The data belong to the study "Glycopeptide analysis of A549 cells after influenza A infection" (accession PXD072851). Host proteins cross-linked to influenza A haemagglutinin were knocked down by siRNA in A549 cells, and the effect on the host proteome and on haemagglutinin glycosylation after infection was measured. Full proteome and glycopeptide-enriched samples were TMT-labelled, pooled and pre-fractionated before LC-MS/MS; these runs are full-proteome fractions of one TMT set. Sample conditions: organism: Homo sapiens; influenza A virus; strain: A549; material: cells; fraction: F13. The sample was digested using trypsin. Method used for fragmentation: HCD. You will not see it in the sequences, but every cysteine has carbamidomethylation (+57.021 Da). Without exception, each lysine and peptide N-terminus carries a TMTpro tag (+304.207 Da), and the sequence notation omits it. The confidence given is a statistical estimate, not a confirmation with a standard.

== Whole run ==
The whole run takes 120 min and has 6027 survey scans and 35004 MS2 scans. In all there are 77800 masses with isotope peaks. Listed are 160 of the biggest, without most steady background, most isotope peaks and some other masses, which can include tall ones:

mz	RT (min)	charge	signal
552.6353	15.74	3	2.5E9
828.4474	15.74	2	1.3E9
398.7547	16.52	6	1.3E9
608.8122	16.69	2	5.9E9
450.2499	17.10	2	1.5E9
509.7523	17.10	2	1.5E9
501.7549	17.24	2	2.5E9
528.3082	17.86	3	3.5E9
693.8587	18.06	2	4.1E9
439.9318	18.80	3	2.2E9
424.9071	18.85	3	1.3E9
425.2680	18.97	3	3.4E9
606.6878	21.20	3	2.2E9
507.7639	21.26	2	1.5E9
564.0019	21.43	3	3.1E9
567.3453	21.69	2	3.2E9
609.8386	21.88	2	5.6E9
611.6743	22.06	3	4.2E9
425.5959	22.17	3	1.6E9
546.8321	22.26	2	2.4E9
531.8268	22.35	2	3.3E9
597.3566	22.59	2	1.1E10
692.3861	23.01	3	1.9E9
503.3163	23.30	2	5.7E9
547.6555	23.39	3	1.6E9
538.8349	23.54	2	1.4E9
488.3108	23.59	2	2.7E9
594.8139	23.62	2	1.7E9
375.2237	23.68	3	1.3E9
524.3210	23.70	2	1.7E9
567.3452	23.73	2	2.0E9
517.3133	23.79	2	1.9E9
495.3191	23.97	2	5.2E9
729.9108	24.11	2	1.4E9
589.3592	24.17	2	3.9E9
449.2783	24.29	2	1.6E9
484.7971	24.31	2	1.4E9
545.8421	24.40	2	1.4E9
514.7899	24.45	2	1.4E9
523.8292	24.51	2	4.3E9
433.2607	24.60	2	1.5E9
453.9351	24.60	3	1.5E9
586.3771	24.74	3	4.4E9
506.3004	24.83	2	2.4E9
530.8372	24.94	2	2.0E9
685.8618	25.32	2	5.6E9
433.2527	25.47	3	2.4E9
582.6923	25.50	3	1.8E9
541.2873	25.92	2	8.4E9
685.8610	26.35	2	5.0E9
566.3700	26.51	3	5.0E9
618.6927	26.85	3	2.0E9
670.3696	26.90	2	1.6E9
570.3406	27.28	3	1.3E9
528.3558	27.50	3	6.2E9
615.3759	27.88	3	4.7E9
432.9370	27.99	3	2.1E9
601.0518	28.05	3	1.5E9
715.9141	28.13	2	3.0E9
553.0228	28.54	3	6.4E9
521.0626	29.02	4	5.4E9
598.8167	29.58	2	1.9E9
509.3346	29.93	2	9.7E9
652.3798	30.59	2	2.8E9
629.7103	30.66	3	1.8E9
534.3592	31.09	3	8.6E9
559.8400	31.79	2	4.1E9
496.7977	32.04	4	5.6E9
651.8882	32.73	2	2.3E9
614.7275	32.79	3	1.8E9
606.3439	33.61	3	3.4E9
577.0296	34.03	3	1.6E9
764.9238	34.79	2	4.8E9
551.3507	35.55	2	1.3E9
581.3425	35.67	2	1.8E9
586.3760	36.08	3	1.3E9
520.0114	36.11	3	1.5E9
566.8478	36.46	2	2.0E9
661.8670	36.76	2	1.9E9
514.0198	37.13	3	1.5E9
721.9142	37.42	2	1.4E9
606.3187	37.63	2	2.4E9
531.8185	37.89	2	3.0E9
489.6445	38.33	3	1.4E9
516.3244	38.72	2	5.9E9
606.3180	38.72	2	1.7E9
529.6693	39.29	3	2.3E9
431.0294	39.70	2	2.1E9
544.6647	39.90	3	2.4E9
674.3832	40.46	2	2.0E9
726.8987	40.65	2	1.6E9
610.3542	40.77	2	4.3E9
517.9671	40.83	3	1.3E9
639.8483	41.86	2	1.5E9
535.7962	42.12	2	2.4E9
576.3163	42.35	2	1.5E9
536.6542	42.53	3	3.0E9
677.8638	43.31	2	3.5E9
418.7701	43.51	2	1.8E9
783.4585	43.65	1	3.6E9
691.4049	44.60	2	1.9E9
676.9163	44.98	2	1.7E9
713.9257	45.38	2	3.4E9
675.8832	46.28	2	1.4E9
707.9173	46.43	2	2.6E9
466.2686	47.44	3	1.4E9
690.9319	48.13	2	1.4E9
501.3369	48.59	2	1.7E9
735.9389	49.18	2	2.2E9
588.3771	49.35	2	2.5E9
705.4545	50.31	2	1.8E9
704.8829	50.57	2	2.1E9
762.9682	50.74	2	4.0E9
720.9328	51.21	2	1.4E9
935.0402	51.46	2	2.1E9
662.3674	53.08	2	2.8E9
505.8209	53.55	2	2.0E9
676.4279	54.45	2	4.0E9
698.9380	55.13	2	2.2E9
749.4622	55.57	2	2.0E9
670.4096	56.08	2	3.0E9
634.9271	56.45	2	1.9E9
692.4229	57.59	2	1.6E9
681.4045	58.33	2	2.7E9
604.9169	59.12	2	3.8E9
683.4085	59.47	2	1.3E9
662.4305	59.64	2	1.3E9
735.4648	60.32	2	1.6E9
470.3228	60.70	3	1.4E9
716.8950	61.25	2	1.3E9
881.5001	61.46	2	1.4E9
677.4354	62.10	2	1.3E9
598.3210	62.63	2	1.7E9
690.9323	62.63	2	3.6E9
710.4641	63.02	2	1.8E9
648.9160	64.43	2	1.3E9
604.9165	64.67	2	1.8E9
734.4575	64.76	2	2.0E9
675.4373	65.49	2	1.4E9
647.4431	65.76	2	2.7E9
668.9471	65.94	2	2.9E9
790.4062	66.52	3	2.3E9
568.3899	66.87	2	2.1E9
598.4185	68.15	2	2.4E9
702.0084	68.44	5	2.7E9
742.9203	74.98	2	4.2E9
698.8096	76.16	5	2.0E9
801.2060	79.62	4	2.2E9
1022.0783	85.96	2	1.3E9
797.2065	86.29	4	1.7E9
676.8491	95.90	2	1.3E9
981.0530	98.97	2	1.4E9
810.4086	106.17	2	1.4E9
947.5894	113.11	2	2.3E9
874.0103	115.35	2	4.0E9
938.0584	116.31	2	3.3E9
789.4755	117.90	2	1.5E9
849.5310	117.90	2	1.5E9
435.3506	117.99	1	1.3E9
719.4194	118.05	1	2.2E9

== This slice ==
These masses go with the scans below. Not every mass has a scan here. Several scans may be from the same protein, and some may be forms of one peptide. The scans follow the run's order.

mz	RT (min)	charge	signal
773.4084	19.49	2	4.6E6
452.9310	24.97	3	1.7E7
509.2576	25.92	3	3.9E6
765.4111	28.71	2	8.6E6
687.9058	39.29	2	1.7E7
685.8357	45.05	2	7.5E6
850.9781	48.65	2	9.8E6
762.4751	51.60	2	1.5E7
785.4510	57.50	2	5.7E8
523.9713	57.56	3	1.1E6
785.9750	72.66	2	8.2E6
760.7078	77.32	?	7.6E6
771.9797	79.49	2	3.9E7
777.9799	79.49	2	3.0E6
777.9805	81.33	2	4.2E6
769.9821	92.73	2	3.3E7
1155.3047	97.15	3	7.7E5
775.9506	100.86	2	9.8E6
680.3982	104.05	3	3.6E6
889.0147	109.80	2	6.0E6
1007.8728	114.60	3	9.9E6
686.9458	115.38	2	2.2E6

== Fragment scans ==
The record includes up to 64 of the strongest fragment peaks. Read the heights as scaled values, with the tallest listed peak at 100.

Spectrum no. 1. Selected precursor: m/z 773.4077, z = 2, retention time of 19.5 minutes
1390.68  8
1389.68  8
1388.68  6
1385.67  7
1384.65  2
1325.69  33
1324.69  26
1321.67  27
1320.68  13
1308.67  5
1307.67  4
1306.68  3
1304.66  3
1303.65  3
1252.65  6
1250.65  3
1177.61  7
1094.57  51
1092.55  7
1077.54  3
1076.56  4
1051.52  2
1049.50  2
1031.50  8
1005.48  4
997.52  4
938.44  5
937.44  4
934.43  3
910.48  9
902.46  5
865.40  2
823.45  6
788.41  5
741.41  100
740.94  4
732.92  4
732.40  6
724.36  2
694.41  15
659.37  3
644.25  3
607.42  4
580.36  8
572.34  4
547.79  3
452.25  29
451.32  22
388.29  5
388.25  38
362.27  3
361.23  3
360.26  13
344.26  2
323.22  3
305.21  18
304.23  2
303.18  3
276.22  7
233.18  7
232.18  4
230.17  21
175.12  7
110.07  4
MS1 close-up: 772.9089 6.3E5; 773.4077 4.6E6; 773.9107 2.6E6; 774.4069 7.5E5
Likeliest peptide: M[+15.9949]PSSENEK
Reliability: confident
From: Intersectin-2 (ITSN2, Q9NZM3)
Fragment annotation: 305.21 [cleaved tag], 451.32 [y1], 452.25 [b1], 547.79 [y7(2+)], 572.34 [b3-64], 580.36 [y2], 644.25 [int. PSSENE], 659.37 [b4-64], 694.41 [y3], 741.41 [prec-64(2+)], 788.41 [b5-64], 823.45 [y4], 902.46 [b6-64], 910.48 [y5], 997.52 [y6], 1031.50 [b7-64], 1076.56 [y7-18], 1077.54 [y7-17], 1094.57 [y7]

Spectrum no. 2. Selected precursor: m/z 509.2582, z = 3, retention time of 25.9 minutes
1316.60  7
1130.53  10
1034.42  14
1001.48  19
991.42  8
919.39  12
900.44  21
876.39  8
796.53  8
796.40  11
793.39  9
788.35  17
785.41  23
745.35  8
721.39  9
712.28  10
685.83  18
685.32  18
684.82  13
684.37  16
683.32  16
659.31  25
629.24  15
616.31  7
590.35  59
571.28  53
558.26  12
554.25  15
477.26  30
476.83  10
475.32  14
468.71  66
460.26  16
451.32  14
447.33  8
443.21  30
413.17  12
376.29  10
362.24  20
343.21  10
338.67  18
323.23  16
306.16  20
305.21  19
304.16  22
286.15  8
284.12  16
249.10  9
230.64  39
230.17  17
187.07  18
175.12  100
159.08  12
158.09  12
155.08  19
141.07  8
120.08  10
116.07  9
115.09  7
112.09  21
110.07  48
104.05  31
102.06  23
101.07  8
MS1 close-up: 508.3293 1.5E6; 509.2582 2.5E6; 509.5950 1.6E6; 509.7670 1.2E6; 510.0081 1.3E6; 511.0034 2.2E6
Likeliest peptide: GLDMETDRER
Reliability: confident
From: Helicase MOV-10 (MOV10, Q9HCE1)
Fragment annotation: 102.06 [Imm-E], 104.05 [Imm-M], 112.09 [Imm-R-17], 158.09 [y1-17], 175.12 [y1], 230.64 [y3(2+)], 286.15 [y2-18], 304.16 [y2], 305.21 [cleaved tag], 338.67 [y5(2+)], 362.24 [b1], 447.33 [a2], 460.26 [y3], 468.71 [y7(2+)], 475.32 [b2], 558.26 [y4-17], 590.35 [b3], 659.31 [y5-17], 721.39 [b4], 788.35 [y6-17], 919.39 [y7-17], 1034.42 [y8-17]

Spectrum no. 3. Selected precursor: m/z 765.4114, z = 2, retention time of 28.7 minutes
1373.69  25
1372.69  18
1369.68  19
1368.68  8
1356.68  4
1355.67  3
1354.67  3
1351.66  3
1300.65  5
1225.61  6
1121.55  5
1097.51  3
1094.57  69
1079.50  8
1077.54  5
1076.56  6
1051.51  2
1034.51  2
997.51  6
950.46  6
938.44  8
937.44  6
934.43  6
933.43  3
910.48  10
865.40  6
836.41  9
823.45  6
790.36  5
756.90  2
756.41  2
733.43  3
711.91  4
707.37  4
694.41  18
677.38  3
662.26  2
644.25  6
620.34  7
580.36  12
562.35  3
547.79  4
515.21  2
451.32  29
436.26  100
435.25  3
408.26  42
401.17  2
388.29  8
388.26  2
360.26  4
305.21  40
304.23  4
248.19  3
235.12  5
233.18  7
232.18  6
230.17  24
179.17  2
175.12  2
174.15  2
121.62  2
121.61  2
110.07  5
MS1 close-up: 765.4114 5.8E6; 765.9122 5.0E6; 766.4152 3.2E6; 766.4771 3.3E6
Against scan 1, the neutral mass is about 15.99 Da lighter. Recurring here: scan 1's y1, y2, y3, y4, y5, y6, y7 and y7(2+). Moved by the same mass: that scan's b1 to 436.26.
Likeliest peptide: MPSSENEK
Reliability: confident
From: Intersectin-2 (ITSN2, Q9NZM3)
Fragment annotation: 305.21 [cleaved tag], 401.17 [int. PSSE], 408.26 [a1], 436.26 [b1], 451.32 [y1], 515.21 [int. PSSEN], 547.79 [y7(2+)], 562.35 [y2-18], 580.36 [y2], 620.34 [b3], 644.25 [int. PSSENE], 677.38 [y3-17], 694.41 [y3], 707.37 [b4], 756.41 [prec-18(2+)], 756.90 [prec-17(2+)], 823.45 [y4], 836.41 [b5], 910.48 [y5], 933.43 [b6-17], 950.46 [b6], 997.51 [y6], 1051.51 [a7], 1076.56 [y7-18], 1077.54 [y7-17], 1079.50 [b7], 1094.57 [y7]

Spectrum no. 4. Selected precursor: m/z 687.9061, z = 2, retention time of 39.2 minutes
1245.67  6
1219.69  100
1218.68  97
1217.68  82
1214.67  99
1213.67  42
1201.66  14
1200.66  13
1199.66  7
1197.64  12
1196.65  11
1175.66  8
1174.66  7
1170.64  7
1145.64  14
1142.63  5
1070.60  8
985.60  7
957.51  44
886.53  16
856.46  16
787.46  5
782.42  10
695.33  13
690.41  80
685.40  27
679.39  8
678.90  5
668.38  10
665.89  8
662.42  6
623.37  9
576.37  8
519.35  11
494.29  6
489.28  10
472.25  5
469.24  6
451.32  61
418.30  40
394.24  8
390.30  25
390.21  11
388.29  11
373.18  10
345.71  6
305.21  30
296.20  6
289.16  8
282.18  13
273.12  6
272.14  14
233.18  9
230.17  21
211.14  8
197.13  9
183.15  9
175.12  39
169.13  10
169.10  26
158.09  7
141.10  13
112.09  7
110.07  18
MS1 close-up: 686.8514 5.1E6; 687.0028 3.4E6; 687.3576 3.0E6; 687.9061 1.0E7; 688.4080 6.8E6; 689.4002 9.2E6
Likeliest peptide: ITGNPVVTNR
Reliability: confident
From: Helicase MOV-10 (MOV10, Q9HCE1)
Fragment annotation: 112.09 [Imm-R-17], 158.09 [y1-17], 175.12 [y1], 272.14 [y2-17], 273.12 [int. TGN], 289.16 [y2], 296.20 [int. PVV], 305.21 [cleaved tag], 373.18 [y3-17], 390.21 [y3], 390.30 [a1], 418.30 [b1], 472.25 [y4-17], 489.28 [y4], 519.35 [b2], 576.37 [b3], 662.42 [a4], 668.38 [y6-17], 678.90 [prec-18(2+)], 679.39 [prec-17(2+)], 685.40 [y6], 690.41 [b4], 782.42 [y7-17], 787.46 [b5], 856.46 [y8], 886.53 [b6], 957.51 [y9], 985.60 [b7]

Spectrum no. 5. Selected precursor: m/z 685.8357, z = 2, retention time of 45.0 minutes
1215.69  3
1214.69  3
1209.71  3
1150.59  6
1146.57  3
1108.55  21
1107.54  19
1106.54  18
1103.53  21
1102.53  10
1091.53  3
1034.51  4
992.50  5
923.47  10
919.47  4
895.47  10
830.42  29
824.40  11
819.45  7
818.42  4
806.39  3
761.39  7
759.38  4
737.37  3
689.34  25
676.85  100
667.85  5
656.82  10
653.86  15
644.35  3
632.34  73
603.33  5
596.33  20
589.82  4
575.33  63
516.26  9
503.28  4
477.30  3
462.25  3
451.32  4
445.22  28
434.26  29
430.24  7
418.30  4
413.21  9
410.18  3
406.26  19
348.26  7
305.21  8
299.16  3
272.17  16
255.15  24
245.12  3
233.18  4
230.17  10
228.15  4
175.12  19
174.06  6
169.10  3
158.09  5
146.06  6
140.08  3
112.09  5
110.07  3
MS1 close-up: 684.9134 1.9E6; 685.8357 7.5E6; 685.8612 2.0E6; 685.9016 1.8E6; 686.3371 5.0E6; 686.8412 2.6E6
Likeliest peptide: no confident match

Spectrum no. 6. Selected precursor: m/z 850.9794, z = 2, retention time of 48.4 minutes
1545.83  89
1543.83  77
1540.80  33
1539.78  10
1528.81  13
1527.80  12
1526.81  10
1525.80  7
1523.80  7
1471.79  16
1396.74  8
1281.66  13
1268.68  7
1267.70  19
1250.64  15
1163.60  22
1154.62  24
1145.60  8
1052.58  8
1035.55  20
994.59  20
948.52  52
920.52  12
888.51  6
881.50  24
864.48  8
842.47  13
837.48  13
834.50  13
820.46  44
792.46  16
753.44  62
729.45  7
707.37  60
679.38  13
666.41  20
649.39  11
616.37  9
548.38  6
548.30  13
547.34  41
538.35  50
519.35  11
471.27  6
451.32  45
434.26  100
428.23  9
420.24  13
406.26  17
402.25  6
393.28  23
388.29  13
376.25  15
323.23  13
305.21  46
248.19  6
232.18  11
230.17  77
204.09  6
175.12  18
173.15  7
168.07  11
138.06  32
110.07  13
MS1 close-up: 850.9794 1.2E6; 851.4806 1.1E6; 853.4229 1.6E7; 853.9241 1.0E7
Likeliest peptide: EICLQSQSK
Reliability: confident
From: Anillin (ANLN, Q9NQW6)
Fragment annotation: 305.21 [cleaved tag], 406.26 [a1], 434.26 [b1], 451.32 [y1], 519.35 [a2], 538.35 [y2], 547.34 [b2], 649.39 [y3-17], 666.41 [y3], 679.38 [a3], 707.37 [b3], 753.44 [y4], 792.46 [a4], 820.46 [b4], 842.47 [prec-17(2+)], 864.48 [y5-17], 881.50 [y5], 920.52 [a5], 948.52 [b5], 994.59 [y6], 1035.55 [b6], 1145.60 [b7-18], 1154.62 [y7], 1163.60 [b7], 1250.64 [b8], 1267.70 [y8]

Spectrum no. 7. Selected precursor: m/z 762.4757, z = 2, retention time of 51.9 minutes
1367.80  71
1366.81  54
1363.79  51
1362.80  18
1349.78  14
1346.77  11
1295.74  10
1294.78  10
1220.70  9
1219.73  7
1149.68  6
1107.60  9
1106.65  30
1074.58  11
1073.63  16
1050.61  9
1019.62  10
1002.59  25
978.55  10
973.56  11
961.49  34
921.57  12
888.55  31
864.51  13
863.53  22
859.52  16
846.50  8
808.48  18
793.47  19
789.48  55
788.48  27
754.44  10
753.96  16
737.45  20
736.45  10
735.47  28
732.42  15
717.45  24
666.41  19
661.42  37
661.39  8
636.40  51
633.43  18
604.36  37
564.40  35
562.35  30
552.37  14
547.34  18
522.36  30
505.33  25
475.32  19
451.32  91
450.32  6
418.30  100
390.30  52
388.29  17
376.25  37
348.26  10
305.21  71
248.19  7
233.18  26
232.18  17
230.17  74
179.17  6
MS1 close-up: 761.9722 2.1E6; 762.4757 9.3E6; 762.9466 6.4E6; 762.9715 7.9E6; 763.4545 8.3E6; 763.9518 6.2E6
Likeliest peptide: ISGVQVNAK
Reliability: confident
From: Chromodomain-helicase-DNA-binding protein 1 (CHD1, O14646)
Fragment annotation: 305.21 [cleaved tag], 390.30 [a1], 418.30 [b1], 451.32 [y1], 505.33 [b2], 522.36 [y2], 562.35 [b3], 633.43 [a4], 636.40 [y3], 661.42 [b4], 735.47 [y4], 753.96 [prec-17(2+)], 789.48 [b5], 846.50 [y5-17], 863.53 [y5], 888.55 [b6], 1002.59 [b7], 1019.62 [y7], 1073.63 [b8], 1106.65 [y8]
Apparently also in the isolation window: AVELAANTK (2+), giving 475.32 [b2], 552.37 [y2], 604.36 [b3], 666.41 [y3], 717.45 [b4], 737.45 [y4], 788.48 [b5], 808.48 [y5], 859.52 [b6], 921.57 [y6], 973.56 [b7], 1050.61 [y7], 1149.68 [y8]

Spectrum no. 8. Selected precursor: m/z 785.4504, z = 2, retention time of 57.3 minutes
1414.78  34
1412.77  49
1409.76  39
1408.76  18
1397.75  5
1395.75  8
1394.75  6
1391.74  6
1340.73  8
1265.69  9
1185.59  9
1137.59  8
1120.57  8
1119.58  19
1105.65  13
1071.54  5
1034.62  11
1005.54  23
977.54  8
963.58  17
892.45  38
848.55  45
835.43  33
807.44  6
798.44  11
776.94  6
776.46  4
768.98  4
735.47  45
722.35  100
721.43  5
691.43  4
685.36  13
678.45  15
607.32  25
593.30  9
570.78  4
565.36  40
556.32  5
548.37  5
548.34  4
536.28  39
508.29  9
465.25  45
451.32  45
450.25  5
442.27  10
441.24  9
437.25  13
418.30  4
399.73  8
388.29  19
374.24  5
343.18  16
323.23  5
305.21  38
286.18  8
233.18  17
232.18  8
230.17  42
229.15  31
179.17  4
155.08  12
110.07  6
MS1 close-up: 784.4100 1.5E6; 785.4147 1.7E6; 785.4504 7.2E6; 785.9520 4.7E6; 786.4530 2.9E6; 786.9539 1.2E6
Likeliest peptide: CAADLGLNK
Reliability: confident
From: Adenosine 5'-monophosphoramidase HINT1 (HINT1, P49773)
Fragment annotation: 305.21 [cleaved tag], 437.25 [a1], 451.32 [y1], 465.25 [b1], 508.29 [a2], 536.28 [b2], 548.34 [y2-17], 565.36 [y2], 607.32 [b3], 678.45 [y3], 722.35 [b4], 735.47 [y4], 776.94 [prec-17(2+)], 807.44 [a5], 835.43 [b5], 848.55 [y5], 892.45 [b6], 963.58 [y6], 977.54 [a7], 1005.54 [b7], 1034.62 [y7], 1105.65 [y8], 1119.58 [b8]

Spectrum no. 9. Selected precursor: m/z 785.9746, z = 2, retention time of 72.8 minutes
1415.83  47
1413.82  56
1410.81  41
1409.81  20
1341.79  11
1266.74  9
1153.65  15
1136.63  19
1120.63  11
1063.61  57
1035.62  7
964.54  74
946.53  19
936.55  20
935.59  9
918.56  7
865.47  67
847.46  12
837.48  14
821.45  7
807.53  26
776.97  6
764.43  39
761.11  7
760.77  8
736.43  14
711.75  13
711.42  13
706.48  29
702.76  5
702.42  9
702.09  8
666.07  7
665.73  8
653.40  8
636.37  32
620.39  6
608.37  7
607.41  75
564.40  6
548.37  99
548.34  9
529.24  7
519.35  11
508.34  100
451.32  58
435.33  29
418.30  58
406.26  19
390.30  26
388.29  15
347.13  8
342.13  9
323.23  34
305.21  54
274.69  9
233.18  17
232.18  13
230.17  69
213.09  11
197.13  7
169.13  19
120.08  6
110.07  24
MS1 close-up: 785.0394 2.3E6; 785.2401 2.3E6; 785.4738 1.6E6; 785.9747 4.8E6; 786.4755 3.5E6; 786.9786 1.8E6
Likeliest peptide: LW[+31.9898]QTVVGK
Reliability: fairly confident
From: Serine-threonine kinase receptor-associated protein (STRAP, Q9Y3F4)
Fragment annotation: 305.21 [cleaved tag], 347.13 [int. W[+31.9898]Q], 390.30 [a1], 418.30 [b1], 451.32 [y1], 508.34 [y2], 607.41 [y3], 608.37 [a2], 636.37 [b2], 706.48 [y4], 736.43 [a3], 764.43 [b3], 776.97 [prec-18(2+)], 807.53 [y5], 837.48 [a4], 847.46 [b4-18], 865.47 [b4], 918.56 [y6-17], 935.59 [y6], 936.55 [a5], 946.53 [b5-18], 964.54 [b5], 1035.62 [a6], 1063.61 [b6], 1120.63 [b7], 1136.63 [y7-17], 1153.65 [y7]

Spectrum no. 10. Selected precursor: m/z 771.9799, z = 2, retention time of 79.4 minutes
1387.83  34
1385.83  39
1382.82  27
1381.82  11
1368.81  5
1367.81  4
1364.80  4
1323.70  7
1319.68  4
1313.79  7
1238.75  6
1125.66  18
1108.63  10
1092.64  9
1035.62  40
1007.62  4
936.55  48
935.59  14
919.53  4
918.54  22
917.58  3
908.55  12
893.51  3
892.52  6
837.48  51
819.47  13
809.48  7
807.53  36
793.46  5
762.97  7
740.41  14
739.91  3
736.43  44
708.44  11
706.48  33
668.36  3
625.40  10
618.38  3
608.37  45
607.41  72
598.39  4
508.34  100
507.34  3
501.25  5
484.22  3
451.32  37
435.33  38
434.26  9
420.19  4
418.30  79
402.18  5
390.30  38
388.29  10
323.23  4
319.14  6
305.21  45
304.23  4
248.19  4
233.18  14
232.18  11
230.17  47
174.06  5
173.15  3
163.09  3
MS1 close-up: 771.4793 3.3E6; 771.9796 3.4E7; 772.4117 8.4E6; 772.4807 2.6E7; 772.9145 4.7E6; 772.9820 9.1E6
Compared with scan 9, the neutral mass is about 27.99 Da lighter. Recurring here: that scan's b1, y1, y2, y3, y4, y5 and y6. Moved by the same mass: that scan's b2 to 608.37, b3 to 736.43, b4 to 837.48, b5 to 936.55, b6 to 1035.62.
Likeliest peptide: LW[+3.9949]QTVVGK
Reliability: fairly confident
From: Serine-threonine kinase receptor-associated protein (STRAP, Q9Y3F4)
Fragment annotation: 305.21 [cleaved tag], 319.14 [int. W[+3.9949]Q], 390.30 [a1], 402.18 [int. W[+3.9949]QT-18], 418.30 [b1], 420.19 [int. W[+3.9949]QT], 451.32 [y1], 508.34 [y2], 607.41 [y3], 608.37 [b2], 706.48 [y4], 708.44 [a3], 736.43 [b3], 762.97 [prec-18(2+)], 807.53 [y5], 809.48 [a4], 819.47 [b4-18], 837.48 [b4], 908.55 [a5], 917.58 [y6-18], 918.54 [b5-18], 935.59 [y6], 936.55 [b5], 1007.62 [a6], 1035.62 [b6], 1092.64 [b7], 1108.63 [y7-17], 1125.66 [y7]

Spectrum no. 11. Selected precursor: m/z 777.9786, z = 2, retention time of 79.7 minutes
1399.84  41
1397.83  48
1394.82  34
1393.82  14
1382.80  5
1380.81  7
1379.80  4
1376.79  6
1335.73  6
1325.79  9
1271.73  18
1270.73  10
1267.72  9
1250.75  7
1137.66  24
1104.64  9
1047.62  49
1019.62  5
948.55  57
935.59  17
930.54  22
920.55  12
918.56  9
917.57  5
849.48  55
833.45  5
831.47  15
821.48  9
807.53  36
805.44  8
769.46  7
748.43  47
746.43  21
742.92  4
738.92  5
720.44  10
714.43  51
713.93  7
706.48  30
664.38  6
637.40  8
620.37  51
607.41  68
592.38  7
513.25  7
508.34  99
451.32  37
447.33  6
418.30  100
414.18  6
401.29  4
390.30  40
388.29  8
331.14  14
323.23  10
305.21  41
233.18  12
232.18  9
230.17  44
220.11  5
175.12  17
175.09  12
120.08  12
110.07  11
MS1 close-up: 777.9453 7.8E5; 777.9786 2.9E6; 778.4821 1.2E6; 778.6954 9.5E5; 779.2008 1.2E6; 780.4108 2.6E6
Relative to scan 10, this peptide measures about 12.00 Da heavier. Recurring here: that scan's b1, y1, y2, y3, y4, y5 and y6. Shifted by that mass: that scan's b2 to 620.37, b3 to 748.43, b4 to 849.48, b5 to 948.55, b6 to 1047.62.
Likeliest peptide: LW[+15.9949]QTVVGK
Reliability: fairly confident
From: Serine-threonine kinase receptor-associated protein (STRAP, Q9Y3F4)
Fragment annotation: 305.21 [cleaved tag], 331.14 [int. W[+15.9949]Q], 390.30 [a1], 418.30 [b1], 451.32 [y1], 508.34 [y2], 592.38 [a2], 607.41 [y3], 620.37 [b2], 706.48 [y4], 720.44 [a3], 748.43 [b3], 769.46 [prec-17(2+)], 807.53 [y5], 821.48 [a4], 831.47 [b4-18], 849.48 [b4], 917.57 [y6-18], 918.56 [y6-17], 920.55 [a5], 930.54 [b5-18], 935.59 [y6], 948.55 [b5], 1019.62 [a6], 1047.62 [b6], 1104.64 [b7], 1137.66 [y7]

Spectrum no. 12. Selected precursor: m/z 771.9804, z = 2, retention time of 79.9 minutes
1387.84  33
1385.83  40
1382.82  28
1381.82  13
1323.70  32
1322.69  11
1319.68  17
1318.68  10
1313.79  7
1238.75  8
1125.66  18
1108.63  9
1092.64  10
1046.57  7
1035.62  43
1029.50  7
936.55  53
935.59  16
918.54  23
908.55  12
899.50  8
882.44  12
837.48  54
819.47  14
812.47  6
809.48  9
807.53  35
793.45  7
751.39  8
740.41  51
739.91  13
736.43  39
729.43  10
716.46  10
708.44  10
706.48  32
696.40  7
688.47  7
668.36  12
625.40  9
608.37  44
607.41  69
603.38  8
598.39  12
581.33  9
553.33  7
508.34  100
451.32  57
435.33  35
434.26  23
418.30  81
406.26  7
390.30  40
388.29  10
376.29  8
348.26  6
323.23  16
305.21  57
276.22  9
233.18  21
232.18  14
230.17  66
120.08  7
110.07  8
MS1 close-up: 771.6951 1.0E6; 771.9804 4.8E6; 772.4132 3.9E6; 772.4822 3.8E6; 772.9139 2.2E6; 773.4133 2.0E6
The same precursor as scan 10. Shared peaks include that scan's b7, y1, y2, y3, y4, y5, y6 and y7.
Likeliest peptide: LW[+3.9949]QTVVGK
Reliability: fairly confident
From: Serine-threonine kinase receptor-associated protein (STRAP, Q9Y3F4)
Fragment annotation: 305.21 [cleaved tag], 390.30 [a1], 418.30 [b1], 451.32 [y1], 508.34 [y2], 607.41 [y3], 608.37 [b2], 688.47 [y4-18], 706.48 [y4], 708.44 [a3], 736.43 [b3], 807.53 [y5], 809.48 [a4], 819.47 [b4-18], 837.48 [b4], 908.55 [a5], 918.54 [b5-18], 935.59 [y6], 936.55 [b5], 1035.62 [b6], 1092.64 [b7], 1108.63 [y7-17], 1125.66 [y7]

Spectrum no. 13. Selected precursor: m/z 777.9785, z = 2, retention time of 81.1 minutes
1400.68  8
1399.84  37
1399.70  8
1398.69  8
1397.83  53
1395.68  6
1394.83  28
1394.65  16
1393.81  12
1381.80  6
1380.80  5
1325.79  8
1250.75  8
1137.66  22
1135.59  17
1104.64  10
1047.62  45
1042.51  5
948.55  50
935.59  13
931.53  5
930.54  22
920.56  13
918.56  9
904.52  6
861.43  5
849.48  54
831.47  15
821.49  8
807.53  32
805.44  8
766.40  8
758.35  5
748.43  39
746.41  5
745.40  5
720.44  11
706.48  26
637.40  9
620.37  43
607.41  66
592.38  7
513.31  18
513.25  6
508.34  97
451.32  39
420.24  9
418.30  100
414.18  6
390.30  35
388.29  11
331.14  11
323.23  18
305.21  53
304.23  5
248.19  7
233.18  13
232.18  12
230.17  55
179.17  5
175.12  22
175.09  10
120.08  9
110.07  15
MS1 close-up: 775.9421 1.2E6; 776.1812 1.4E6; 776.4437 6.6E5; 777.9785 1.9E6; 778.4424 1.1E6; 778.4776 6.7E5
The same precursor as scan 11. Recurring here: scan 11's b7, y1, y2, y3, y4, y5, y6 and y7.
Likeliest peptide: LW[+15.9949]QTVVGK
Reliability: fairly confident
From: Serine-threonine kinase receptor-associated protein (STRAP, Q9Y3F4)
Fragment annotation: 305.21 [cleaved tag], 331.14 [int. W[+15.9949]Q], 390.30 [a1], 418.30 [b1], 451.32 [y1], 508.34 [y2], 592.38 [a2], 607.41 [y3], 620.37 [b2], 706.48 [y4], 720.44 [a3], 748.43 [b3], 807.53 [y5], 821.49 [a4], 831.47 [b4-18], 849.48 [b4], 918.56 [y6-17], 920.56 [a5], 930.54 [b5-18], 931.53 [b5-17], 935.59 [y6], 948.55 [b5], 1047.62 [b6], 1104.64 [b7], 1137.66 [y7]

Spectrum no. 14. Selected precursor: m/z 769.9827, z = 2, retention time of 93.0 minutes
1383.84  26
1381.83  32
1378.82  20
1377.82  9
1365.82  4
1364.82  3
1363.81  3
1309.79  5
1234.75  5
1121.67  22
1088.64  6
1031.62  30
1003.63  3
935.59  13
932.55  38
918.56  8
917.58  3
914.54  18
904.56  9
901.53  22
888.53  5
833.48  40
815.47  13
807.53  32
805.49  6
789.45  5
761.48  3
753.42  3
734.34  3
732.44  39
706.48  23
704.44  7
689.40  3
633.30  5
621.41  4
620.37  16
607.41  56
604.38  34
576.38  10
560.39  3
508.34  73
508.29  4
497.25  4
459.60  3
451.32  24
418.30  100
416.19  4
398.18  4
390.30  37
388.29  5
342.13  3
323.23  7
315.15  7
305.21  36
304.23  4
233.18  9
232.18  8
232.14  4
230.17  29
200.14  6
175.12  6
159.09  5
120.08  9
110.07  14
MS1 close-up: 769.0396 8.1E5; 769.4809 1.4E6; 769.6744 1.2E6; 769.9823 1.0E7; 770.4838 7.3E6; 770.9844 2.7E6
Relative to scan 10, the neutral mass is about 3.99 Da lighter. The peaks in common include scan 10's b1, y1, y2, y3, y4, y5 and y6. Shifted by that mass: that scan's b2 to 604.38, b3 to 732.44, b4 to 833.48, b5 to 932.55, b6 to 1031.62.
Likeliest peptide: LWQTVVGK
Reliability: confident
From: Serine-threonine kinase receptor-associated protein (STRAP, Q9Y3F4)
Fragment annotation: 159.09 [Imm-W], 305.21 [cleaved tag], 315.15 [int. WQ], 390.30 [a1], 398.18 [int. WQT-18], 416.19 [int. WQT], 418.30 [b1], 451.32 [y1], 508.34 [y2], 576.38 [a2], 604.38 [b2], 607.41 [y3], 704.44 [a3], 706.48 [y4], 732.44 [b3], 761.48 [prec-17(2+)], 805.49 [a4], 807.53 [y5], 815.47 [b4-18], 833.48 [b4], 904.56 [a5], 914.54 [b5-18], 917.58 [y6-18], 918.56 [y6-17], 932.55 [b5], 935.59 [y6], 1003.63 [a6], 1031.62 [b6], 1088.64 [b7], 1121.67 [y7]

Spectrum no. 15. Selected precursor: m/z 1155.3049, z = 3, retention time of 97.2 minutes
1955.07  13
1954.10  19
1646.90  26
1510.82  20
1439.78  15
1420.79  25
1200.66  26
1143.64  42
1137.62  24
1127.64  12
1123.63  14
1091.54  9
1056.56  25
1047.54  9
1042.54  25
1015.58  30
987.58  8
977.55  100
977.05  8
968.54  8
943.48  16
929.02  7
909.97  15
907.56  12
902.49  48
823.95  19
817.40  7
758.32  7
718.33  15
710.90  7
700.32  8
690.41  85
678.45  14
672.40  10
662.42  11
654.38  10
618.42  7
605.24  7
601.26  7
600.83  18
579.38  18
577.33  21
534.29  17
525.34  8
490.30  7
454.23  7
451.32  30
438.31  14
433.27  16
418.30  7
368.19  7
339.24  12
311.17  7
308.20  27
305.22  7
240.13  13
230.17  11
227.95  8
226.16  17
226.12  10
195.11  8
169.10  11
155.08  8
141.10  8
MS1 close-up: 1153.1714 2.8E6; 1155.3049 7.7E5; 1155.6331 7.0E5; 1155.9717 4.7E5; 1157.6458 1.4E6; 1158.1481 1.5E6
Likeliest peptide: QGSLPDIQGPAAAPPLPEPSLTDTQVQK
Reliability: confident
From: Pleckstrin homology domain-containing family G member 2 (PLEKHG2, Q9H7P9)
Fragment annotation: 141.10 [int. PA-28], 155.08 [int. GP], 169.10 [int. PA], 195.11 [int. PP], 226.12 [int. GPA], 240.13 [int. PAA], 305.22 [cleaved tag], 308.20 [int. PPL], 311.17 [int. PAAA], 433.27 [b1], 451.32 [y1], 454.23 [int. PDIQ], 490.30 [b2], 534.29 [int. PPLPE], 577.33 [b3], 579.38 [y2], 662.42 [a4], 672.40 [b4-18], 678.45 [y3], 690.41 [b4], 710.90 [y10(2+)], 823.95 [y12(2+)], 902.49 [b6], 907.56 [y5], 929.02 [y14(2+)], 968.54 [y15-18(2+)], 977.55 [y15(2+)], 987.58 [a7], 1015.58 [b7], 1123.63 [y7], 1143.64 [b8], 1200.66 [b9], 1420.79 [y10], 1439.78 [b12], 1510.82 [b13], 1646.90 [y12], 1954.10 [y15]

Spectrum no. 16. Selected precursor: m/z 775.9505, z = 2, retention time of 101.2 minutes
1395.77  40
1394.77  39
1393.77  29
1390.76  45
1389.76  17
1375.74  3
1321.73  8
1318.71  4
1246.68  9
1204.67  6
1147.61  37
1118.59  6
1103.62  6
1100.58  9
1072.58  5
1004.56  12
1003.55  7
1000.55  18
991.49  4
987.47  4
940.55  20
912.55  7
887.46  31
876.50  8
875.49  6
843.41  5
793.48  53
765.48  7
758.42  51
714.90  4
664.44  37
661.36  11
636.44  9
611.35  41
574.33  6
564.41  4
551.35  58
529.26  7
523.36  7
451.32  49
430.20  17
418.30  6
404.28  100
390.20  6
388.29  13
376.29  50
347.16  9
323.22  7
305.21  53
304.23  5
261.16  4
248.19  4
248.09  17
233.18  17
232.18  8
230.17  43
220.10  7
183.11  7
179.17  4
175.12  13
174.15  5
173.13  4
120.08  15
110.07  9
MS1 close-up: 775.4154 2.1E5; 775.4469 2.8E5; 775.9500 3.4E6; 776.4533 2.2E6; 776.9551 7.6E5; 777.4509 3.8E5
Likeliest peptide: VFLEFCK
Reliability: confident
From: Helicase MOV-10 (MOV10, Q9HCE1)
Fragment annotation: 120.08 [Imm-F], 261.16 [int. FL], 305.21 [cleaved tag], 376.29 [a1], 390.20 [int. FLE], 404.28 [b1], 451.32 [y1], 523.36 [a2], 551.35 [b2], 611.35 [y2], 636.44 [a3], 664.44 [b3], 758.42 [y3], 765.48 [a4], 793.48 [b4], 887.46 [y4], 912.55 [a5], 940.55 [b5], 1000.55 [y5], 1072.58 [a6], 1100.58 [b6], 1147.61 [y6]

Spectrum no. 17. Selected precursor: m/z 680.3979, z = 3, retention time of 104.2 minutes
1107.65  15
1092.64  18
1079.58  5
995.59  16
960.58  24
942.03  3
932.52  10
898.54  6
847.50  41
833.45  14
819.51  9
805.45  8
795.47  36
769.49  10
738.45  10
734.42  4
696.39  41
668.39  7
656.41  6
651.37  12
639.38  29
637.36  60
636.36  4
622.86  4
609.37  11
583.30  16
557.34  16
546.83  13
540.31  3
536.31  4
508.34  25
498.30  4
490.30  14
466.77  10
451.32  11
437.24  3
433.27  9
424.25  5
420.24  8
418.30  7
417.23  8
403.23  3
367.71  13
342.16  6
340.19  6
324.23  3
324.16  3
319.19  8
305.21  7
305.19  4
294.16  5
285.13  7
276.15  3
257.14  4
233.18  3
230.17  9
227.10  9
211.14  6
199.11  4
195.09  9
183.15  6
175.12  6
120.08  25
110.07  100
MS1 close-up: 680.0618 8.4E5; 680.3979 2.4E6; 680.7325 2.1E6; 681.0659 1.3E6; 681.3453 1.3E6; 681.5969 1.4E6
Likeliest peptide: QGFPIIFHGVMGK
Reliability: confident
From: Helicase MOV-10 (MOV10, Q9HCE1)
Fragment annotation: 110.07 [Imm-H], 120.08 [Imm-F], 183.15 [int. PI-28], 195.09 [int. HG], 211.14 [int. PI], 257.14 [int. FH-28], 285.13 [int. FH], 294.16 [int. HGV], 305.21 [cleaved tag], 324.23 [int. PII], 342.16 [int. FHG], 433.27 [b1], 451.32 [y1], 466.77 [y6(2+)], 490.30 [b2], 508.34 [y2], 536.31 [y12(3+)], 609.37 [a3], 622.86 [b8(2+)], 637.36 [b3], 639.38 [y3], 651.37 [b9(2+)], 734.42 [b4], 738.45 [y4], 795.47 [y5], 819.51 [a5], 847.50 [b5], 932.52 [y6], 960.58 [b6], 1107.65 [b7]

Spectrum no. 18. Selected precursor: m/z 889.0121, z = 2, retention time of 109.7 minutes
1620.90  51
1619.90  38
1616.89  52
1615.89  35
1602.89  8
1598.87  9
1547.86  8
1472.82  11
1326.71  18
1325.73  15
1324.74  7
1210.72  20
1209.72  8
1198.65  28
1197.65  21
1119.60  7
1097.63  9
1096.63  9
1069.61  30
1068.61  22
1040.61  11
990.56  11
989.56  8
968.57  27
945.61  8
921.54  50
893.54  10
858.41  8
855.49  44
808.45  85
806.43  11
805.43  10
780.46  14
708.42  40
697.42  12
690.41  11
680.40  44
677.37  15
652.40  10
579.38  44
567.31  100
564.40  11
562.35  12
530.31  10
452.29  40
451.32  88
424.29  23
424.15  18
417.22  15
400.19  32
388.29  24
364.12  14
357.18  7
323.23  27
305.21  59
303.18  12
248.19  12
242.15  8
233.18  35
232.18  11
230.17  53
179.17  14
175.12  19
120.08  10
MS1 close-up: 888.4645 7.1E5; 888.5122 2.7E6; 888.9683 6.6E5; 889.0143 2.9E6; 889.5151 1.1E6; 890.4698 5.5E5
Likeliest peptide: FDLQLFEQK as its M+1 isotope
Reliability: confident
From: Intersectin-2 (ITSN2, Q9NZM3)
Fragment annotation: 120.08 [Imm-F], 242.15 [int. LQ], 305.21 [cleaved tag], 357.18 [int. DLQ], 424.29 [a1], 451.32 [y1], 452.29 [b1], 562.35 [y2-17], 567.31 [b2], 579.38 [y2], 652.40 [a3], 680.40 [b3], 690.41 [y3-18], 708.42 [y3], 780.46 [a4], 808.45 [b4], 855.49 [y4], 893.54 [a5], 921.54 [b5], 968.57 [y5], 1040.61 [a6], 1068.61 [b6], 1069.61 [b6 iso1], 1096.63 [y6], 1097.63 [y6 iso1], 1197.65 [b7], 1198.65 [b7 iso1], 1209.72 [y7], 1210.72 [y7 iso1], 1324.74 [y8]

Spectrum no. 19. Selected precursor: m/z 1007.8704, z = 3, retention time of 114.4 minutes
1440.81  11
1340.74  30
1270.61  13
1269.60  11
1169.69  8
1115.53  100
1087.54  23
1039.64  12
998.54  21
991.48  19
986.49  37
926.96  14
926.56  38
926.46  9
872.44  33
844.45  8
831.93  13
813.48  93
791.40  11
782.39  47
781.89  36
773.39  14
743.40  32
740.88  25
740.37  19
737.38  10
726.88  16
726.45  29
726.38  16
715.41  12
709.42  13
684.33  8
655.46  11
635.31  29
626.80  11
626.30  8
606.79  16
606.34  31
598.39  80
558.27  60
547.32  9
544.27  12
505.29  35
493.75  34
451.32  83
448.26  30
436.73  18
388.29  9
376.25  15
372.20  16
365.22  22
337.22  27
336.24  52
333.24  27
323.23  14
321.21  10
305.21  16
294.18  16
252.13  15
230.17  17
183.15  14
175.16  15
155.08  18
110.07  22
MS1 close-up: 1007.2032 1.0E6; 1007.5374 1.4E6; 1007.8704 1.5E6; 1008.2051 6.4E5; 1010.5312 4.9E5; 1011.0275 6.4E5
Likeliest peptide: AETHENEPGPLTVGDELLSQFK as its M+2 isotope
Reliability: confident
From: Chromodomain-helicase-DNA-binding protein 1 (CHD1, O14646)
Fragment annotation: 110.07 [Imm-H], 155.08 [int. PG], 252.13 [int. PGP], 305.21 [cleaved tag], 365.22 [int. PGPL], 372.20 [b4(2+)], 376.25 [b1], 436.73 [b5(2+)], 451.32 [y1], 493.75 [b6(2+)], 505.29 [b2], 558.27 [b7(2+)], 598.39 [y2], 606.34 [b3], 606.79 [b8(2+)], 626.30 [b9-18(2+)], 626.80 [b9-17(2+)], 635.31 [b9(2+)], 709.42 [y3-17], 715.41 [a4], 726.45 [y3], 740.37 [b11(2+)], 740.88 [b11(2+) iso1], 743.40 [b4], 781.89 [b12-18(2+)], 782.39 [b12-18(2+) iso1], 813.48 [y4], 844.45 [a5], 872.44 [b5], 926.46 [b15(2+)], 926.56 [y5], 926.96 [b15(2+) iso1], 986.49 [b6], 1039.64 [y6], 1087.54 [a7], 1115.53 [b7], 1269.60 [b9], 1270.61 [b9 iso1], 1340.74 [y9]

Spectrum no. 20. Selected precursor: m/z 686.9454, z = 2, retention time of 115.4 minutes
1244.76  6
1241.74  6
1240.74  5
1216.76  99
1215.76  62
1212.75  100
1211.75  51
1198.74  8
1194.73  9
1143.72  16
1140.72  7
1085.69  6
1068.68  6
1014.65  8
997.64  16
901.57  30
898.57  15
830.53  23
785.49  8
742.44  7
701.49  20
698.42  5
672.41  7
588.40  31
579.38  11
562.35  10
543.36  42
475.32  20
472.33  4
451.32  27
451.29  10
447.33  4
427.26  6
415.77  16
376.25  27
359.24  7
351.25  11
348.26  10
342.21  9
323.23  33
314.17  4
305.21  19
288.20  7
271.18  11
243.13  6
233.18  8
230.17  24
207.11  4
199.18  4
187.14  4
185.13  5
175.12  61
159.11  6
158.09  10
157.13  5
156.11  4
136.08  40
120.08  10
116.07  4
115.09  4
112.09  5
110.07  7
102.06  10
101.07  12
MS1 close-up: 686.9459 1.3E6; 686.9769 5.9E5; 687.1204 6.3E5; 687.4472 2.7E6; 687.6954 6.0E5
Likeliest peptide: AVLLEALALR
Reliability: confident
From: COP9 signalosome complex subunit 7a (COPS7A, Q9UBW8)
Fragment annotation: 102.06 [Imm-E], 112.09 [Imm-R-17], 158.09 [y1-17], 175.12 [y1], 271.18 [y2-17], 288.20 [y2], 305.21 [cleaved tag], 314.17 [int. LEA], 342.21 [y3-17], 348.26 [a1], 359.24 [y3], 376.25 [b1], 427.26 [int. LLEA], 447.33 [a2], 472.33 [y4], 475.32 [b2], 543.36 [y5], 588.40 [b3], 672.41 [y6], 701.49 [b4], 785.49 [y7], 830.53 [b5], 898.57 [y8], 901.57 [b6], 997.64 [y9], 1014.65 [b7], 1085.69 [b8]

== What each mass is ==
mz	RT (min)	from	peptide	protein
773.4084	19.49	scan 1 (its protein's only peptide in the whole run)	M[+15.9949]PSSENEK	ITSN2 (rests on one peptide)
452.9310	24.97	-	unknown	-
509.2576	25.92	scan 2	GLDMETDRER	MOV10
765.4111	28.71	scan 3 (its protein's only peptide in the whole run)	MPSSENEK	ITSN2 (rests on one peptide)
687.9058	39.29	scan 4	ITGNPVVTNR	MOV10
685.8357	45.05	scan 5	unknown	-
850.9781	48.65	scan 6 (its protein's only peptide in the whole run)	EICLQSQSK	ANLN (rests on one peptide)
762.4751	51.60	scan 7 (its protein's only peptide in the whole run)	ISGVQVNAK	CHD1 (rests on one peptide)
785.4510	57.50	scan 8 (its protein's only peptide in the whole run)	CAADLGLNK	HINT1 (rests on one peptide)
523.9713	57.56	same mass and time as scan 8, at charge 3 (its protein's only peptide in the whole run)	CAADLGLNK	HINT1 (rests on one peptide)
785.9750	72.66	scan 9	LW[+31.9898]QTVVGK	STRAP
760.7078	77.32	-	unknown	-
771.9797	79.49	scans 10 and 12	LW[+3.9949]QTVVGK	STRAP
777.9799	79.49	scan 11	LW[+15.9949]QTVVGK	STRAP
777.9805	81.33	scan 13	LW[+15.9949]QTVVGK	STRAP
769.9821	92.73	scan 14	LWQTVVGK	STRAP
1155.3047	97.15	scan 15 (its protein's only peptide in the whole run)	QGSLPDIQGPAAAPPLPEPSLTDTQVQK	PLEKHG2 (rests on one peptide)
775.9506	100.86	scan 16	VFLEFCK	MOV10
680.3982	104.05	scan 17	QGFPIIFHGVMGK	MOV10
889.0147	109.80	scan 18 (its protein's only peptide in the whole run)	FDLQLFEQK as its M+1 isotope	ITSN2 (rests on one peptide)
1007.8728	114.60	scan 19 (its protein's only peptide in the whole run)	AETHENEPGPLTVGDELLSQFK as its M+2 isotope	CHD1 (rests on one peptide)
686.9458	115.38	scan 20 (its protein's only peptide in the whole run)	AVLLEALALR	COPS7A (rests on one peptide)

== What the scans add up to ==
- Scans 1, 3 and 18: 2 peptides of Intersectin-2 (ITSN2, Q9NZM3). These scans cover residues 816-823 and 1686-1694 of its 1697 residues.
- Scans 2, 4, 16 and 17: 4 peptides of Helicase MOV-10 (MOV10, Q9HCE1). These scans cover residues 25-34, 261-270, 772-784 and 933-939 of its 1003 residues.
- Scans 7 and 19: 2 peptides of Chromodomain-helicase-DNA-binding protein 1 (CHD1, O14646). These scans cover residues 999-1020 and 1204-1212 of its 1710 residues.